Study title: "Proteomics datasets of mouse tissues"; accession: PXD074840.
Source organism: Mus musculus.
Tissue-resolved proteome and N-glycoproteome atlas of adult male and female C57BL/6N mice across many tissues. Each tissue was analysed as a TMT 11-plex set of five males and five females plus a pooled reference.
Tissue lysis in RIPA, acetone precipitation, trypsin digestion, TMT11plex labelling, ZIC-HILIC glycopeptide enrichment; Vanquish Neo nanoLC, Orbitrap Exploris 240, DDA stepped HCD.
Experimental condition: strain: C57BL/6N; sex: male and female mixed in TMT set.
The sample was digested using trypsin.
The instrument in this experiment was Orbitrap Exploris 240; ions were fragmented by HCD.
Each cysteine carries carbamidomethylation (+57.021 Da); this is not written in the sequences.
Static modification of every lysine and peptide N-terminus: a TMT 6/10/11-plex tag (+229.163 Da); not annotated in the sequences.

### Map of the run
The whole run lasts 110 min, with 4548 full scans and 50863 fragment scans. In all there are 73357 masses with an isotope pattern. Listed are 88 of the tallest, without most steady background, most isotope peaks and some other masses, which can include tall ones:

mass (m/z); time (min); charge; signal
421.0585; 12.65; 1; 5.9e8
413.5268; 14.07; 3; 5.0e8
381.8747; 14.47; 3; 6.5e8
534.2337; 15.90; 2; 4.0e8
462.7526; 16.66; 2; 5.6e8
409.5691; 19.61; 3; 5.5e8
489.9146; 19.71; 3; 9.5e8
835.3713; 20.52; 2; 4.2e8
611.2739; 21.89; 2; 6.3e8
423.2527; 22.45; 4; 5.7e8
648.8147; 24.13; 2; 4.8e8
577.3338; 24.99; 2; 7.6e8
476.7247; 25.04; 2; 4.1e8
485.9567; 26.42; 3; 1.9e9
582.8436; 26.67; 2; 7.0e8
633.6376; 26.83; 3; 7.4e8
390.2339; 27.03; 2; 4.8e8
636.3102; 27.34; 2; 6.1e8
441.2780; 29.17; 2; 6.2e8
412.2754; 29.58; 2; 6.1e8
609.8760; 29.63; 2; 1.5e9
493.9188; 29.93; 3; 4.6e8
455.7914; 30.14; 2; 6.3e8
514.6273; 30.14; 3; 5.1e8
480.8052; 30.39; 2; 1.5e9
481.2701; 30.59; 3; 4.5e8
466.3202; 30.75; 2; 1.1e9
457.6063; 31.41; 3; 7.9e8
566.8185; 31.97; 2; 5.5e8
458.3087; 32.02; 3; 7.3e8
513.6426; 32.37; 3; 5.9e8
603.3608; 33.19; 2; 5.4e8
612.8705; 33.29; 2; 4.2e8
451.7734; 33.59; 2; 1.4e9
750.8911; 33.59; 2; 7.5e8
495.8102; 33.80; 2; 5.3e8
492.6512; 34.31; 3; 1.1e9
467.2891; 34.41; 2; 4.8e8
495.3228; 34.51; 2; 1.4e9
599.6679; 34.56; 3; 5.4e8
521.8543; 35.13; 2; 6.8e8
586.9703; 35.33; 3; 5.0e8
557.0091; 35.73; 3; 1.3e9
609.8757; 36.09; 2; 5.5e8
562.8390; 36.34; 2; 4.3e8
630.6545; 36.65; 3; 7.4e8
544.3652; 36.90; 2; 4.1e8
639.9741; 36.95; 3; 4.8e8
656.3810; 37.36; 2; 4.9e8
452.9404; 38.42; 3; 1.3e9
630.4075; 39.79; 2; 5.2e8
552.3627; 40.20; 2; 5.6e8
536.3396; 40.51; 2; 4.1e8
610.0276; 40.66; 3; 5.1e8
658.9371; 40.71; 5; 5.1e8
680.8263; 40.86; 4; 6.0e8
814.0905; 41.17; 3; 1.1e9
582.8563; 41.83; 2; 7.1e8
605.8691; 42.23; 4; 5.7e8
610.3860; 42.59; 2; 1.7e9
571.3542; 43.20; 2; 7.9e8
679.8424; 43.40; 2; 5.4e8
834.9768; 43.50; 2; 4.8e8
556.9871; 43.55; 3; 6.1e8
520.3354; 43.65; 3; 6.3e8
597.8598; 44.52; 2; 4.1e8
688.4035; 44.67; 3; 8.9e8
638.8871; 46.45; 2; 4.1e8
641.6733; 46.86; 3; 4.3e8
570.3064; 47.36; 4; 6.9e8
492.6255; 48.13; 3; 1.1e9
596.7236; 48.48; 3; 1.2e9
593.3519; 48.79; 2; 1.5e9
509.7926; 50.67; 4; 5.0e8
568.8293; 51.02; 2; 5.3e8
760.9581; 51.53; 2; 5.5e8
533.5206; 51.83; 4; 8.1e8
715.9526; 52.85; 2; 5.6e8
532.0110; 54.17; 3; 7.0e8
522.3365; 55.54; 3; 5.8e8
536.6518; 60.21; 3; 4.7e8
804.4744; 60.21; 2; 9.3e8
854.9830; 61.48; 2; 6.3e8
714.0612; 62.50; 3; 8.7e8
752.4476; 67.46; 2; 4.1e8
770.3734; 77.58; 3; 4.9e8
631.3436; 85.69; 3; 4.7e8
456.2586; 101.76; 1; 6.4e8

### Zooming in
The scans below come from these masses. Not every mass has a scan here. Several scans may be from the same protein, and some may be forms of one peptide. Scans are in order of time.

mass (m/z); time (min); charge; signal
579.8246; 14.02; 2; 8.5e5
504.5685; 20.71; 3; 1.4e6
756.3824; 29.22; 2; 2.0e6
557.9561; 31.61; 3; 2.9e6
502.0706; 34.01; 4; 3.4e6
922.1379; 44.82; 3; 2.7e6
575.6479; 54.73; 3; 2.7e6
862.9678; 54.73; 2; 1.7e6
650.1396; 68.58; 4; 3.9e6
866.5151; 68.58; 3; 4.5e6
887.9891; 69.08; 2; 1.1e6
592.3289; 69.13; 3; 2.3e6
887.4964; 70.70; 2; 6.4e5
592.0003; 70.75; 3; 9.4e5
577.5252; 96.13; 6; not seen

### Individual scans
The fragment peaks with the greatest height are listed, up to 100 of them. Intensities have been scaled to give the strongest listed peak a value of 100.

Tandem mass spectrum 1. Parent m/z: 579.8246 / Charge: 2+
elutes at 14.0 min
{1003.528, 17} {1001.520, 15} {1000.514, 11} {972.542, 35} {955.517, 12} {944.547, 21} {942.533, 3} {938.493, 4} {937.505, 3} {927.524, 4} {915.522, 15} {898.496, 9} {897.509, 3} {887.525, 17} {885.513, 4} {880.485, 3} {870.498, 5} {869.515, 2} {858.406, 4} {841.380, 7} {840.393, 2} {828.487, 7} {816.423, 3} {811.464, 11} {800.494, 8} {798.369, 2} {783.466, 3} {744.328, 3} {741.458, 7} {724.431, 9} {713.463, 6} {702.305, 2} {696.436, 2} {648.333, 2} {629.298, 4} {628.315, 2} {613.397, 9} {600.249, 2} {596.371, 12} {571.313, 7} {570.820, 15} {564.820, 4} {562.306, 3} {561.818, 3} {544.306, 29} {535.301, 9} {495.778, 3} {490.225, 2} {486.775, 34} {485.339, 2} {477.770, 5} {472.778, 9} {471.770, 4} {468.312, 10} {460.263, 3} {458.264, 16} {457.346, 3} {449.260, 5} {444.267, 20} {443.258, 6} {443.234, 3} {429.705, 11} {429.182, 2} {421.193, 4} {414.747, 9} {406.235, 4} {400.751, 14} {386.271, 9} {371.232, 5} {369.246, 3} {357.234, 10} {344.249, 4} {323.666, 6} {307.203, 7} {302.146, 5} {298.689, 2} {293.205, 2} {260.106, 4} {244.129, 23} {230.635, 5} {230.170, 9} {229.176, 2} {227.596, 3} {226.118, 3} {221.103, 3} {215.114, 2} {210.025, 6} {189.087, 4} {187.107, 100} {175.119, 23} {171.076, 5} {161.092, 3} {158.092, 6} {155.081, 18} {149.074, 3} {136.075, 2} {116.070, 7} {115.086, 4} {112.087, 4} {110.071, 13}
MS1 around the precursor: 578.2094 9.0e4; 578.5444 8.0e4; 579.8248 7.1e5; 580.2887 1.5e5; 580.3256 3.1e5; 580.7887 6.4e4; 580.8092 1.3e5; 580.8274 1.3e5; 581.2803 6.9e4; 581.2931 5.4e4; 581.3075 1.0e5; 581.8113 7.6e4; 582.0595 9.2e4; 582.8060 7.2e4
Annotation: 187.11 -> y2+ +PA; 244.13 -> y3+ +G; 386.27 -> b1+ +R; 485.34 -> b2+ +V; 613.40 -> b3+ +Q; 741.46 -> b4+ +Q; 371.23 -> b4++; 828.49 -> b5+ +S; 414.75 -> b5++; 915.52 -> b6+ +S; 458.26 -> b6++; 972.54 -> b7+ +G; 486.78 -> b7++; 535.30 -> b8++ +P; 226.12 -> y3-H2O+; 468.31 -> b2-NH3+; 596.37 -> b3-NH3+; 724.43 -> b4-NH3+; 811.46 -> b5-NH3+; 406.24 -> b5-NH3++; 897.51 -> b6-H2O+; 898.50 -> b6-NH3+; 449.26 -> b6-H2O++; 955.52 -> b7-NH3+; 477.77 -> b7-H2O++; 457.35 -> a2+; 713.46 -> a4+; 800.49 -> a5+; 887.53 -> a6+; 944.55 -> a7+; 570.82 -> prec-H2O++; 571.31 -> prec-NH3++; 155.08 -> GP internal; 112.09 -> immonium R-NH3; 230.17 -> intact tag
Peptide candidates:
1. RVQQSSGPA, probability 0.99

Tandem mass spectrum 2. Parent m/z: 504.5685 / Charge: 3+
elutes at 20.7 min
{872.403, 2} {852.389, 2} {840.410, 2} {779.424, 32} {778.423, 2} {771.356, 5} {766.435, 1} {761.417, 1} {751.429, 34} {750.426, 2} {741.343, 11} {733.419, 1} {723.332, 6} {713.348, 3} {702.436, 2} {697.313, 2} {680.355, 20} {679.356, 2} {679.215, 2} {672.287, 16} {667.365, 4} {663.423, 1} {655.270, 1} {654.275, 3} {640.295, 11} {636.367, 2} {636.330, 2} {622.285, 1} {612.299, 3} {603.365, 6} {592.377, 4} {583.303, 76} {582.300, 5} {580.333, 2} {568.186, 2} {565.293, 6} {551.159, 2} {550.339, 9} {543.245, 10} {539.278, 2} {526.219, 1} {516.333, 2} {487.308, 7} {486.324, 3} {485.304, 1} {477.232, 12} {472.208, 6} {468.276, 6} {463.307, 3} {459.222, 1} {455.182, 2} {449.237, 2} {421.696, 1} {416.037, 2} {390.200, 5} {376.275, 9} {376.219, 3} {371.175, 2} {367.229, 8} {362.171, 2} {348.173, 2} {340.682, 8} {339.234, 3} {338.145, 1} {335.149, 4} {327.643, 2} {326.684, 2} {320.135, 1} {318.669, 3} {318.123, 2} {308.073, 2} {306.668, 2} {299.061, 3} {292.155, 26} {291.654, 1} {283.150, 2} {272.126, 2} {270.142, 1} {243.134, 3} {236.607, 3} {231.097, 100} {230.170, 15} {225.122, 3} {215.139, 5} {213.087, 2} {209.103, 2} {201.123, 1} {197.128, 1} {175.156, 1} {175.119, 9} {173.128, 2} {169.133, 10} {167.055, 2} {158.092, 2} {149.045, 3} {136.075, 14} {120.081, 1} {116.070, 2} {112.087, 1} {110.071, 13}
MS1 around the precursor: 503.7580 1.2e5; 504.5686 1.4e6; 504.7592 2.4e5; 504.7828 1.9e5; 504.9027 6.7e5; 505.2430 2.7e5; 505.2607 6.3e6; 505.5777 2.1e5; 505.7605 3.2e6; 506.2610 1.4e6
Annotation: 175.12 -> y1+ +R; 335.15 -> y2+ +C; 472.21 -> y3+ +H; 236.61 -> y3++; 543.25 -> y4+ +A; 272.13 -> y4++; 672.29 -> y5+ +E; 771.36 -> y6+ +V; 872.40 -> y7+ +T; 390.20 -> b1+ +C; 477.23 -> b2+ +S; 640.30 -> b3+ +Y; 741.34 -> b4+ +T; 840.41 -> b5+ +V; 158.09 -> y1-NH3+; 318.12 -> y2-NH3+; 455.18 -> y3-NH3+; 526.22 -> y4-NH3+; 654.28 -> y5-H2O+; 327.64 -> y5-H2O++; 459.22 -> b2-H2O+; 622.29 -> b3-H2O+; 723.33 -> b4-H2O+; 449.24 -> a2+; 612.30 -> a3+; 713.35 -> a4+; 320.14 -> EAH-H2O internal; 338.15 -> EAH internal; 110.07 -> immonium H; 112.09 -> immonium R-NH3; 136.08 -> immonium Y; 230.17 -> intact tag
Peptide candidates:
1. CSYTVEAHCR, probability 0.99

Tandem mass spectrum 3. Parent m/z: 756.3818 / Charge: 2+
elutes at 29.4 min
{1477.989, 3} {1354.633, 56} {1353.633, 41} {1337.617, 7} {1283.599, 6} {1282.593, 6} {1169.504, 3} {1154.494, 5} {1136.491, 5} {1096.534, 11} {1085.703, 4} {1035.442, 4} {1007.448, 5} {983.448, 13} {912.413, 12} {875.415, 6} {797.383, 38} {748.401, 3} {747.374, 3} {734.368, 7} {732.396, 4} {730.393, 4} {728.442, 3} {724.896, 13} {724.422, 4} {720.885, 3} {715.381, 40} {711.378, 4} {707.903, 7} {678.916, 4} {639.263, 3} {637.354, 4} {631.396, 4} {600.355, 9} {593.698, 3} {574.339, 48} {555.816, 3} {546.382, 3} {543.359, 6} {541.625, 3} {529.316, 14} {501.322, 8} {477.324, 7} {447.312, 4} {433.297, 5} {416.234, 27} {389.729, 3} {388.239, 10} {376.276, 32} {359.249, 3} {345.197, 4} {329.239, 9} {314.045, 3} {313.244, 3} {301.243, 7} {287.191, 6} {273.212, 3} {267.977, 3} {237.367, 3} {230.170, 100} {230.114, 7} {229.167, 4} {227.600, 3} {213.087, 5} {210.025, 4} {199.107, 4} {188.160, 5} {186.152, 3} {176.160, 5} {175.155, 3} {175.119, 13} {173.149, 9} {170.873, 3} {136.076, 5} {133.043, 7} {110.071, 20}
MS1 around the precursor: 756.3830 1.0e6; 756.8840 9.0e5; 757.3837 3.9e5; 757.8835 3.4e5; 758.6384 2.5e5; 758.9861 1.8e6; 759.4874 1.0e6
Annotation: 175.12 -> y1+ +R; 797.38 -> y6+; 983.45 -> y8+ +GE; 1096.53 -> y9+ +L; 345.20 -> b1+ +D; 416.23 -> b2+ +A; 529.32 -> b3+ +L; 715.38 -> b5+ +GE; 388.24 -> a2+; 501.32 -> a3+; 747.37 -> prec-H2O++; 110.07 -> immonium H; 230.17 -> intact tag
Peptide candidates:
1. DALGEQNWGHR, probability 0.90

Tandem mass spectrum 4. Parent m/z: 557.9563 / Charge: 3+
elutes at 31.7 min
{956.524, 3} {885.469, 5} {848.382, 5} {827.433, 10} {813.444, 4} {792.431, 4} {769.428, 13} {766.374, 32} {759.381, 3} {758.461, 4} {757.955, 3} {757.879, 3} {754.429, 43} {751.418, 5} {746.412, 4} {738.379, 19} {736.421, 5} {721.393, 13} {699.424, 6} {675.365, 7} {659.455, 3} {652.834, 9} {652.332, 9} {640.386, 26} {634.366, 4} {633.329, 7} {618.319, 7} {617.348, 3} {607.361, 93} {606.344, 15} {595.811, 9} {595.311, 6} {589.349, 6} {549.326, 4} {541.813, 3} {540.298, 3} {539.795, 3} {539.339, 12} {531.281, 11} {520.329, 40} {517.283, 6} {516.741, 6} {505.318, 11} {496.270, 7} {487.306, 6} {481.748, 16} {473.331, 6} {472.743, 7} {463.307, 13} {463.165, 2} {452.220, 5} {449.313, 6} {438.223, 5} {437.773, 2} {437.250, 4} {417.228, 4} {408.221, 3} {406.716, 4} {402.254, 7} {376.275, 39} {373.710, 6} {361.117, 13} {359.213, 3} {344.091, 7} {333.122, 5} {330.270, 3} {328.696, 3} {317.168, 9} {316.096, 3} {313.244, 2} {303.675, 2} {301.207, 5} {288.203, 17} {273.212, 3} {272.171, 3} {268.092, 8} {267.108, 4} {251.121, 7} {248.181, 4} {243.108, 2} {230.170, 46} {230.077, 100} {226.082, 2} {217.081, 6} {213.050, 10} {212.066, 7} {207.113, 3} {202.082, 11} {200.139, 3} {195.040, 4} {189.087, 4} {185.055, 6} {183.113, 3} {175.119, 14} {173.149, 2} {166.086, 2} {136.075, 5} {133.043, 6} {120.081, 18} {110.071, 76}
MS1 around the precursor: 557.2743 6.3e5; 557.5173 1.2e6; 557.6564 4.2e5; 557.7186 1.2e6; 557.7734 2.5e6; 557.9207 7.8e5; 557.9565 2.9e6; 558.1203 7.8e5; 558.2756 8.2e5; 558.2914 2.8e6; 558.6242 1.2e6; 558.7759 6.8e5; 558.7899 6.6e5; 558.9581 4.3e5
Annotation: 376.28 -> y1+ +K; 539.34 -> y2+ +Y; 640.39 -> y3+ +T; 769.43 -> y4+ +E; 301.21 -> b1+ +A; 402.25 -> b2+ +T; 549.33 -> b3+ +F; 606.34 -> b4+ +G; 766.37 -> b5+ +C; 452.22 -> b6++ +H; 516.74 -> b7++ +E; 751.42 -> y4-H2O+; 273.21 -> a1+; 738.38 -> a5+; 110.07 -> immonium H; 120.08 -> immonium F; 133.04 -> immonium C(cam); 136.08 -> immonium Y; 230.17 -> intact tag
Peptide candidates:
1. ATFGCHETYK, probability 0.99
Looks chimeric with: EHHLSEVQNMASEEK [z=4] - 496.27 -> b2+; 505.32 -> y2+; 633.33 -> b3+; 721.39 -> y4+; 746.41 -> b4+; 792.43 -> y5+

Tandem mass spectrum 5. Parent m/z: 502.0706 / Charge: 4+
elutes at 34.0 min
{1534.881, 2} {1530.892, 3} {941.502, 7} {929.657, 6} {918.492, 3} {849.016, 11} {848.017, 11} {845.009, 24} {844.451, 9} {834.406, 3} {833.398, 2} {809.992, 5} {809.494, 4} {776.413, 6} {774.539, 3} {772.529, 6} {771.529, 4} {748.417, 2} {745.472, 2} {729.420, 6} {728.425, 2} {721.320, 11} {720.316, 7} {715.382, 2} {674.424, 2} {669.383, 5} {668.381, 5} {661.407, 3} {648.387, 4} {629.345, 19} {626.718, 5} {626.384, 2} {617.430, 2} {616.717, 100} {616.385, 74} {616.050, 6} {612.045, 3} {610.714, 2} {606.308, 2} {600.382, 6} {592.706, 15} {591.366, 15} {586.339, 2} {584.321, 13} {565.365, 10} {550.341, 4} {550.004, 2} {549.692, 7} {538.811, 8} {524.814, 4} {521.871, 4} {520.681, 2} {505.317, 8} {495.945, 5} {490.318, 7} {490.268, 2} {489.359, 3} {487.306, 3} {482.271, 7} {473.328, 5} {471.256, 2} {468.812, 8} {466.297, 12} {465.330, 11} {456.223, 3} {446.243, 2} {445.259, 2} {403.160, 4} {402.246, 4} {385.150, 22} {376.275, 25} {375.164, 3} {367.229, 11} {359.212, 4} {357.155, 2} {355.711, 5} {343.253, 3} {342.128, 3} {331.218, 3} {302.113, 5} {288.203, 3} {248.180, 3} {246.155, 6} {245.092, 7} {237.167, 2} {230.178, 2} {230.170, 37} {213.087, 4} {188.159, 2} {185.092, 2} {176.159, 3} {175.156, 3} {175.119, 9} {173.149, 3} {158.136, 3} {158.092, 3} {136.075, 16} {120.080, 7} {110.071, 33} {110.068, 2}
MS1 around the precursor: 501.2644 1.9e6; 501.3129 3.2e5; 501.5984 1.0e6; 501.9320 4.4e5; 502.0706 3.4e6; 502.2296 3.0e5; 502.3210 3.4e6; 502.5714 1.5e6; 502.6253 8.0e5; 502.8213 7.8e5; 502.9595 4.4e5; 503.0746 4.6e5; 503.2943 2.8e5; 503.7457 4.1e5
Annotation: 376.28 -> y1+ +K; 929.66 -> y4+ +PVK; 465.33 -> y4++; 521.87 -> y5++ +L; 520.68 -> y7+++ +CK; 549.69 -> y8+++ +S; 359.21 -> b1+ +E; 446.24 -> b2+ +S; 482.27 -> b4++ +CK; 538.81 -> b5++ +L; 331.22 -> a1+; 230.17 -> intact tag
Peptide candidates:
1. ESCKLPVKK, probability 0.90
Looks chimeric with: LGNDFHTNK [z=3] - 490.32 -> y2+; 591.37 -> y3+; 629.35 -> b4+; 728.43 -> y4+; 776.41 -> b5+

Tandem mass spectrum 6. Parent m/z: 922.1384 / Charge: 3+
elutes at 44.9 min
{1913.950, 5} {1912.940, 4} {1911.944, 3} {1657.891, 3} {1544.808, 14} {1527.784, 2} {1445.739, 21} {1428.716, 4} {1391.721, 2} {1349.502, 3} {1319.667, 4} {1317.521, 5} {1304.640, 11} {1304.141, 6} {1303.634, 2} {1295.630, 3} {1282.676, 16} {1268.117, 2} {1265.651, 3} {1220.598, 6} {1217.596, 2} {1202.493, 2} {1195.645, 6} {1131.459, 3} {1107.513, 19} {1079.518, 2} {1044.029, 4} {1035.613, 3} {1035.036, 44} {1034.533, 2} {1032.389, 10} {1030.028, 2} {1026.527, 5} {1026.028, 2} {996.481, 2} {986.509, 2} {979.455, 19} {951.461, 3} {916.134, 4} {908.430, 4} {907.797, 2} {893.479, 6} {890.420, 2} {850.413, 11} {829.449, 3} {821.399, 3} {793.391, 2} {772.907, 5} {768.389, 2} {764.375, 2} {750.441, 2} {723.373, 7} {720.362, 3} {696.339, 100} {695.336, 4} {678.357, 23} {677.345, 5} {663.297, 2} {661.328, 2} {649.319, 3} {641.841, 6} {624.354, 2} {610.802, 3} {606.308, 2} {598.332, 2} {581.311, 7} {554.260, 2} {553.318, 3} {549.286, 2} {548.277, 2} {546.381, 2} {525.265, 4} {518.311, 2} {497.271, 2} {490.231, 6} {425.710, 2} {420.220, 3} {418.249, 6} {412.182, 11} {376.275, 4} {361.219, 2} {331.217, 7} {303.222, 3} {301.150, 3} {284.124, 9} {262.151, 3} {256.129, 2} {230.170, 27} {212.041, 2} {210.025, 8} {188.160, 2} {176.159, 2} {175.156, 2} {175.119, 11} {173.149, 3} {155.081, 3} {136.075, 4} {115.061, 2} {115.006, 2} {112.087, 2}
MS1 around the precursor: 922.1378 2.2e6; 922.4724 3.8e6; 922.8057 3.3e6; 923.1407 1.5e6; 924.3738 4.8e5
Annotation: 175.12 -> y1+ +R; 262.15 -> y2+ +S; 361.22 -> y3+ +V; 678.36 -> y6+ +PGY; 1035.61 -> y7+ +K; 518.31 -> y7++; 1195.65 -> y8+ +C; 1282.68 -> y9+ +S; 641.84 -> y9++; 1445.74 -> y10+ +Y; 723.37 -> y10++; 1544.81 -> y11+ +V; 772.91 -> y11++; 1657.89 -> y12+ +I; 829.45 -> y12++; 893.48 -> y13++ +Q; 986.51 -> y15++ +GE; 1035.04 -> y16++ +P; 1217.60 -> y19++ +SYD; 331.22 -> b1+ +T; 418.25 -> b2+ +S; 581.31 -> b3+ +Y; 696.34 -> b4+ +D; 793.39 -> b5+ +P; 850.41 -> b6+ +G; 979.46 -> b7+ +E; 1107.51 -> b8+ +Q; 1220.60 -> b9+ +I; 1319.67 -> b10+ +V; 1044.03 -> b14++; 661.33 -> y6-NH3+; 1265.65 -> y9-NH3+; 1428.72 -> y10-NH3+; 1527.78 -> y11-NH3+; 1026.03 -> y16-H2O++; 1026.53 -> y16-NH3++; 303.22 -> a1+; 553.32 -> a3+; 951.46 -> a7+; 1079.52 -> a8+; 916.13 -> prec-H2O+++; 155.08 -> PG internal; 284.12 -> PGE internal; 412.18 -> PGEQ internal; 525.27 -> PGEQI internal; 768.39 -> YSCK internal; 112.09 -> immonium R-NH3; 136.08 -> immonium Y; 230.17 -> intact tag
Peptide candidates:
1. TSYDPGEQIVYSCKPGYVSR, probability 0.99

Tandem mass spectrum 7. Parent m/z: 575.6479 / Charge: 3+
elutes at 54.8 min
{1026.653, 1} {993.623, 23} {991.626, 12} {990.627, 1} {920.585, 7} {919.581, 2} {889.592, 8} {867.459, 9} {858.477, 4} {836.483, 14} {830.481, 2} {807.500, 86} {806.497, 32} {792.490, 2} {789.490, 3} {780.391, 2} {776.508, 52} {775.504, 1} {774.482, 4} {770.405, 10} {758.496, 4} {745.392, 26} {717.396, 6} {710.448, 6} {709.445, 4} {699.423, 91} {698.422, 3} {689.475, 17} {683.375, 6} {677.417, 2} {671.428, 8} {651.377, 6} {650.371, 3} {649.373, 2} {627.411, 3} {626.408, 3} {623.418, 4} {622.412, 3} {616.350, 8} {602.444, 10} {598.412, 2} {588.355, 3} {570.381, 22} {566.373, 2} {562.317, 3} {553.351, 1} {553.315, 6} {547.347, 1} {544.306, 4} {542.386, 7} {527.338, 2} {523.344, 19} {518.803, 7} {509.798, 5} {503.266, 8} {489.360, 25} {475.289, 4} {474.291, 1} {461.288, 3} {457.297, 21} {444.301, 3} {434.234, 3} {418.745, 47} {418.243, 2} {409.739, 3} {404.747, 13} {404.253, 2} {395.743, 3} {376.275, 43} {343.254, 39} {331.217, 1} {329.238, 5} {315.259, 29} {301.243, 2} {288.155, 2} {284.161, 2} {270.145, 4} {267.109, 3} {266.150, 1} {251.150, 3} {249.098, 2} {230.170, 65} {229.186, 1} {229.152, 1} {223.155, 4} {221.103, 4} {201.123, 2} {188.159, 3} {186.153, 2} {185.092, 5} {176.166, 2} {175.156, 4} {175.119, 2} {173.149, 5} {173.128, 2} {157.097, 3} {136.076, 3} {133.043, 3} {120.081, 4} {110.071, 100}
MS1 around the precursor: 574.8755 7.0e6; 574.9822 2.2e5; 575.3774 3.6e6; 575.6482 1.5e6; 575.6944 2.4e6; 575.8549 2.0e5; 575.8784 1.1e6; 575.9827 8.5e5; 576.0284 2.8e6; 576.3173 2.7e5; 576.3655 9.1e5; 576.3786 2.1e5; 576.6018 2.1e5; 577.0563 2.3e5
Annotation: 376.28 -> y1+ +K; 523.34 -> y2+ +F; 683.38 -> y3+ +C; 770.41 -> y4+ +S; 867.46 -> y5+ +P; 434.23 -> y5++; 503.27 -> b3+ +DGT; 616.35 -> b4+ +I; 745.39 -> b5+ +E; 858.48 -> b6+ +I; 588.36 -> a4+; 717.40 -> a5+; 830.48 -> a6+; 120.08 -> immonium F; 133.04 -> immonium C(cam); 230.17 -> intact tag
Peptide candidates:
1. DGTIEIPSCFK, probability 0.90
Looks chimeric with: VQIEHISSLIK [z=3] - 457.30 -> b2+; 489.36 -> y2+; 570.38 -> b3+; 602.44 -> y3+; 689.48 -> y4+; 699.42 -> b4+; 776.51 -> y5+; 836.48 -> b5+; 889.59 -> y6+; 1026.65 -> y7+

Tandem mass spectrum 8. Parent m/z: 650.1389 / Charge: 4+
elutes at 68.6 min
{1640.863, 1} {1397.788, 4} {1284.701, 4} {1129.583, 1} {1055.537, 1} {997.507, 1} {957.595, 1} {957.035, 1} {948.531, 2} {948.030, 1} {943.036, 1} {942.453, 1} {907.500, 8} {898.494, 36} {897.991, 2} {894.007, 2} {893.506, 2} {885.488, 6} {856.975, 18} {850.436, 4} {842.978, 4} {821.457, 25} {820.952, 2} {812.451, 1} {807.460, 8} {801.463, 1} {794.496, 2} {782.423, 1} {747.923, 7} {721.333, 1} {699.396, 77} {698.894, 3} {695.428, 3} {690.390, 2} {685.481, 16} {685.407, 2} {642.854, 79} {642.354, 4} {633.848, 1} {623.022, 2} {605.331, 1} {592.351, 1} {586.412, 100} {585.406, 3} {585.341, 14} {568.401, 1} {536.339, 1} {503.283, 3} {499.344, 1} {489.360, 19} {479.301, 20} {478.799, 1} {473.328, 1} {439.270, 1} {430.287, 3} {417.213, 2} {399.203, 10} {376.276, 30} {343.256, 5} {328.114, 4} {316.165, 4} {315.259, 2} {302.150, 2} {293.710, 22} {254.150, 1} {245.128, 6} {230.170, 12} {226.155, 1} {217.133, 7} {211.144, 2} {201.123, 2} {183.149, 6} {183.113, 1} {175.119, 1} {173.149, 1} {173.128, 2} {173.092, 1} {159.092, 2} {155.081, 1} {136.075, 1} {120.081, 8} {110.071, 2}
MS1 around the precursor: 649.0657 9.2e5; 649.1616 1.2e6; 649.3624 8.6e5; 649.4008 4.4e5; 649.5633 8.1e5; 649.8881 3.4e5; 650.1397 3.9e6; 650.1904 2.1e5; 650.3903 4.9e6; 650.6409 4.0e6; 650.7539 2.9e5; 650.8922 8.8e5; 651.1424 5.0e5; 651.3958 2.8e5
Annotation: 376.28 -> y1+ +K; 489.36 -> y2+ +L; 586.41 -> y3+ +P; 293.71 -> y3++; 685.48 -> y4+ +V; 343.26 -> b1+ +I; 503.28 -> b2+ +C; 957.60 -> b4+ +PK; 479.30 -> b4++; 585.34 -> b6++ +PD; 1284.70 -> b7+ +D; 642.85 -> b7++; 1397.79 -> b8+ +L; 699.40 -> b8++; 747.92 -> b9++ +P; 821.46 -> b10++ +F; 856.98 -> b11++ +A; 907.50 -> b12++ +T; 957.04 -> b13++ +V; 568.40 -> y3-H2O+; 633.85 -> b7-H2O++; 690.39 -> b8-H2O++; 812.45 -> b10-H2O++; 898.49 -> b12-H2O++; 948.03 -> b13-H2O++; 315.26 -> a1+; 155.08 -> AT-H2O internal; 173.09 -> AT internal; 173.13 -> TV-CO internal; 183.11 -> TV-H2O internal; 183.15 -> LP-CO internal; 201.12 -> TV internal; 211.14 -> LP internal; 217.13 -> PF-CO internal; 245.13 -> PF internal; 316.17 -> PFA internal; 328.11 -> PDD internal; 417.21 -> PFAT internal; 782.42 -> PKPDD internal; 120.08 -> immonium F; 230.17 -> intact tag; 948.53 -> b13-H2O++ M+1
Peptide candidates:
1. ICPKPDDLPFATVVPLK, probability 0.99

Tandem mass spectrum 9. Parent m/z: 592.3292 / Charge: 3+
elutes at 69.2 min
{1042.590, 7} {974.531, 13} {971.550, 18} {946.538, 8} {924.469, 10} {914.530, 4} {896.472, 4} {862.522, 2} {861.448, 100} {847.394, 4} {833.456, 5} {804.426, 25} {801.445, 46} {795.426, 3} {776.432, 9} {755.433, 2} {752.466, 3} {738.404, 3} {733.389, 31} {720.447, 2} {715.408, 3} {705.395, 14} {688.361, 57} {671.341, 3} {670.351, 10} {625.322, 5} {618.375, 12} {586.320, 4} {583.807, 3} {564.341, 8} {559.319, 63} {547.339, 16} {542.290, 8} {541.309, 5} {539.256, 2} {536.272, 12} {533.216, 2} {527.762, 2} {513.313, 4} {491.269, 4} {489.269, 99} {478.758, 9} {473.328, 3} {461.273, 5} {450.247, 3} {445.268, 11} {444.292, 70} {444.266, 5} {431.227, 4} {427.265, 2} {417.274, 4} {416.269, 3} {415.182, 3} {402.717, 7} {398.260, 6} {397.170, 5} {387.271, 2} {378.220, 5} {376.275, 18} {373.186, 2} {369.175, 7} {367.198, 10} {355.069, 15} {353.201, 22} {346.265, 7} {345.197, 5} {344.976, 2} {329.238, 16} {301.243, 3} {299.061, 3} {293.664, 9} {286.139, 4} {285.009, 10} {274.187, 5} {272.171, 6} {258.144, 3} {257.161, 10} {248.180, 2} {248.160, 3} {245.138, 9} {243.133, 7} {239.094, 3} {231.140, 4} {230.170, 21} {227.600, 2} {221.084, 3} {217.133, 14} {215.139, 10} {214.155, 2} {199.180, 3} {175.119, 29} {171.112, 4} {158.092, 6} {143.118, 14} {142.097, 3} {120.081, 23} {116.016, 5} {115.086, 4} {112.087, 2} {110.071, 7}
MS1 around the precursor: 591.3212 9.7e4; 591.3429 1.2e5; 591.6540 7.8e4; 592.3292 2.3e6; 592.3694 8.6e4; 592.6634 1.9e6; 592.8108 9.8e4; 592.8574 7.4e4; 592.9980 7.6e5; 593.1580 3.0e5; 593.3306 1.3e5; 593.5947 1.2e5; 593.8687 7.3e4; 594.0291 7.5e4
Annotation: 175.12 -> y1+ +R; 274.19 -> y2+ +V; 387.27 -> y3+ +I; 444.29 -> y4+ +G; 559.32 -> y5+ +N(+0.98); 688.36 -> y6+ +E; 801.45 -> y7+ +L; 914.53 -> y8+ +I; 971.55 -> y9+ +G; 1042.59 -> y10+ +A; 329.24 -> b1+ +V; 489.27 -> b2+ +C; 586.32 -> b3+ +P; 733.39 -> b4+ +F; 804.43 -> b5+ +A; 861.45 -> b6+ +G; 974.53 -> b7+ +I; 158.09 -> y1-NH3+; 257.16 -> y2-NH3+; 427.27 -> y4-NH3+; 542.29 -> y5-NH3+; 670.35 -> y6-H2O+; 671.34 -> y6-NH3+; 301.24 -> a1+; 461.27 -> a2+; 705.40 -> a4+; 776.43 -> a5+; 833.46 -> a6+; 946.54 -> a7+; 143.12 -> GI-CO internal; 171.11 -> GI internal; 215.14 -> LE-CO internal; 243.13 -> LE internal; 286.14 -> N(+0.98)GI internal; 373.19 -> PFAG internal; 415.18 -> LEN(+0.98)G internal; 112.09 -> immonium R-NH3; 120.08 -> immonium F; 230.17 -> intact tag
Peptide candidates:
1. VCPFAGILEN(+0.98)GIVR, probability 0.99

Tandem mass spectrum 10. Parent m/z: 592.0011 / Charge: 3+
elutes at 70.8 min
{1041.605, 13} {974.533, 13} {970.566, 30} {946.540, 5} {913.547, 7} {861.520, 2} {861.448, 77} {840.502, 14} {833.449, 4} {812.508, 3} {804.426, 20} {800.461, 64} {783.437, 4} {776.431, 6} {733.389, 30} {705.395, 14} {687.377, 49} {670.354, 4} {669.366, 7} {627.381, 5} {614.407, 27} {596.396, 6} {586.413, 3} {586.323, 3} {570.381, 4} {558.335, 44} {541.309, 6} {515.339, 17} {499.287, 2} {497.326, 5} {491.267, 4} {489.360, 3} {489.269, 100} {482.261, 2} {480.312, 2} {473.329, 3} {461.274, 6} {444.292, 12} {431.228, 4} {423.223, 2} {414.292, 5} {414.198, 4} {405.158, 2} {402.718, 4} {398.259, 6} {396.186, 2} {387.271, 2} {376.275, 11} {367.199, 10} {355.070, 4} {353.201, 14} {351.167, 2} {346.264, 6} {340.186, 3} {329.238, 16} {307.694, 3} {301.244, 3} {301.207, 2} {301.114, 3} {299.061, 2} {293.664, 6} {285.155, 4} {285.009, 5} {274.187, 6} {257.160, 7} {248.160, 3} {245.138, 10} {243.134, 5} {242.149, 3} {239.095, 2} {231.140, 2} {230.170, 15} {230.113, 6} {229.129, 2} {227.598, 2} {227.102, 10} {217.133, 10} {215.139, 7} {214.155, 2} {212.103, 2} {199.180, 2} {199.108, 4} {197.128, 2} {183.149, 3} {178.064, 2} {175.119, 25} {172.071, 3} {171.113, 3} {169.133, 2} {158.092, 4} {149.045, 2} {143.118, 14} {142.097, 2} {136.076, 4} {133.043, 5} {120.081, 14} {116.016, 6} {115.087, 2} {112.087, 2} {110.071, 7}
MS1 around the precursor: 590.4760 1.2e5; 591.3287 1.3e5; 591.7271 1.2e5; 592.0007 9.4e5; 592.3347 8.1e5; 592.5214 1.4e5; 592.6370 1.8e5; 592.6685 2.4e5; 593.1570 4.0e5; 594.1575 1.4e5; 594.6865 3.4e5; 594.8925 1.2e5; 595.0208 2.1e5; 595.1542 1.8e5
Relative to scan 9, this peptide measures about 0.98 Da lighter. The peaks in common include that scan's b4+, b5+, b6+, b7+, y1+, y2+, y3+ and y4+. Moved by the same mass: that scan's y5+ to 558.34, y6+ to 687.38, y7+ to 800.46, y8+ to 913.55, y9+ to 970.57.
Annotation: 175.12 -> y1+ +R; 274.19 -> y2+ +V; 387.27 -> y3+ +I; 444.29 -> y4+ +G; 558.34 -> y5+ +N; 687.38 -> y6+ +E; 800.46 -> y7+ +L; 913.55 -> y8+ +I; 970.57 -> y9+ +G; 1041.61 -> y10+ +A; 329.24 -> b1+ +V; 489.27 -> b2+ +C; 586.32 -> b3+ +P; 733.39 -> b4+ +F; 804.43 -> b5+ +A; 861.45 -> b6+ +G; 974.53 -> b7+ +I; 158.09 -> y1-NH3+; 257.16 -> y2-NH3+; 541.31 -> y5-NH3+; 669.37 -> y6-H2O+; 670.35 -> y6-NH3+; 783.44 -> y7-NH3+; 301.24 -> a1+; 461.27 -> a2+; 705.40 -> a4+; 776.43 -> a5+; 833.45 -> a6+; 946.54 -> a7+; 143.12 -> GI-CO internal; 171.11 -> GI internal; 172.07 -> NG internal; 215.14 -> LE-CO internal; 242.15 -> AGI internal; 243.13 -> LE internal; 285.16 -> NGI internal; 301.11 -> ENG internal; 405.16 -> CPF internal; 414.20 -> LENG internal; 112.09 -> immonium R-NH3; 120.08 -> immonium F; 133.04 -> immonium C(cam); 230.17 -> intact tag
Peptide candidates:
1. VCPFAGILENGIVR, probability 0.99

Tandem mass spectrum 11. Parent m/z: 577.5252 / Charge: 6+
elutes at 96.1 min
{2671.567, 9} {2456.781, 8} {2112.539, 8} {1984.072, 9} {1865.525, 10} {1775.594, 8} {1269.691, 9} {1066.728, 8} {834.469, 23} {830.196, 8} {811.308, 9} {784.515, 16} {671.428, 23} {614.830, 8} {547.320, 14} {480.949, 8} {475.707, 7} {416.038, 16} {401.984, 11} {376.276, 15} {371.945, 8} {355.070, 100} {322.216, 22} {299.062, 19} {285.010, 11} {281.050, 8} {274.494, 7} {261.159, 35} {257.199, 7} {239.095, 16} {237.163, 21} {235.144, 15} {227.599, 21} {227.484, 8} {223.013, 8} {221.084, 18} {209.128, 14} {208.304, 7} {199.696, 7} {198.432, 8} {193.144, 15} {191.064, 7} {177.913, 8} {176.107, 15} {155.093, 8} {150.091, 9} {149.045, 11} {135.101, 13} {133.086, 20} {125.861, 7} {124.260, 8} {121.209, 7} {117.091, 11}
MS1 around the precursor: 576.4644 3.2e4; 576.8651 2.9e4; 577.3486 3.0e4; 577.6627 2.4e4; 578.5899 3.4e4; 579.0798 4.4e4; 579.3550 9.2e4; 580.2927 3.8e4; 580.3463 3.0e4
Annotation: none made
Peptide candidates: unassigned

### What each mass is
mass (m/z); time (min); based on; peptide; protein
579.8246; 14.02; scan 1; RVQQSSGPA; Timm10
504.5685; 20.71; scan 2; CSYTVEAHCR; Apoh
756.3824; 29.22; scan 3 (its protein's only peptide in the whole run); DALGEQNWGHR; Rnase10 (rests on one peptide)
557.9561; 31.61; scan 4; ATFGCHETYK; Apoh
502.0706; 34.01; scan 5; ESCKLPVKK; Apoh
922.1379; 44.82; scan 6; TSYDPGEQIVYSCKPGYVSR; Apoh
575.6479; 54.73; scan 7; DGTIEIPSCFK; Apoh
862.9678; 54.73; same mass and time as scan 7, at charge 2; DGTIEIPSCFK; Apoh
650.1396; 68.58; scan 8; ICPKPDDLPFATVVPLK; Apoh
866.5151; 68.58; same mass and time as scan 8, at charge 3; ICPKPDDLPFATVVPLK; Apoh
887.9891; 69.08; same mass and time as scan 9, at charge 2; VCPFAGILEN(+0.98)GIVR; Apoh
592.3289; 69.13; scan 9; VCPFAGILEN(+0.98)GIVR; Apoh
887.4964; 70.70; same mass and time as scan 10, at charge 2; VCPFAGILENGIVR; Apoh
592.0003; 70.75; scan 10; VCPFAGILENGIVR; Apoh
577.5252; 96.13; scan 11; no label; -

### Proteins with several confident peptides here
- Scans 2, 4, 5, 6, 7, 8, 9 and 10: 7 peptides of Beta-2-glycoprotein 1 (Apoh, Q01339). These scans cover residues 22-58, 83-96, 230-239, 262-270 and 307-327 of its 345 residues.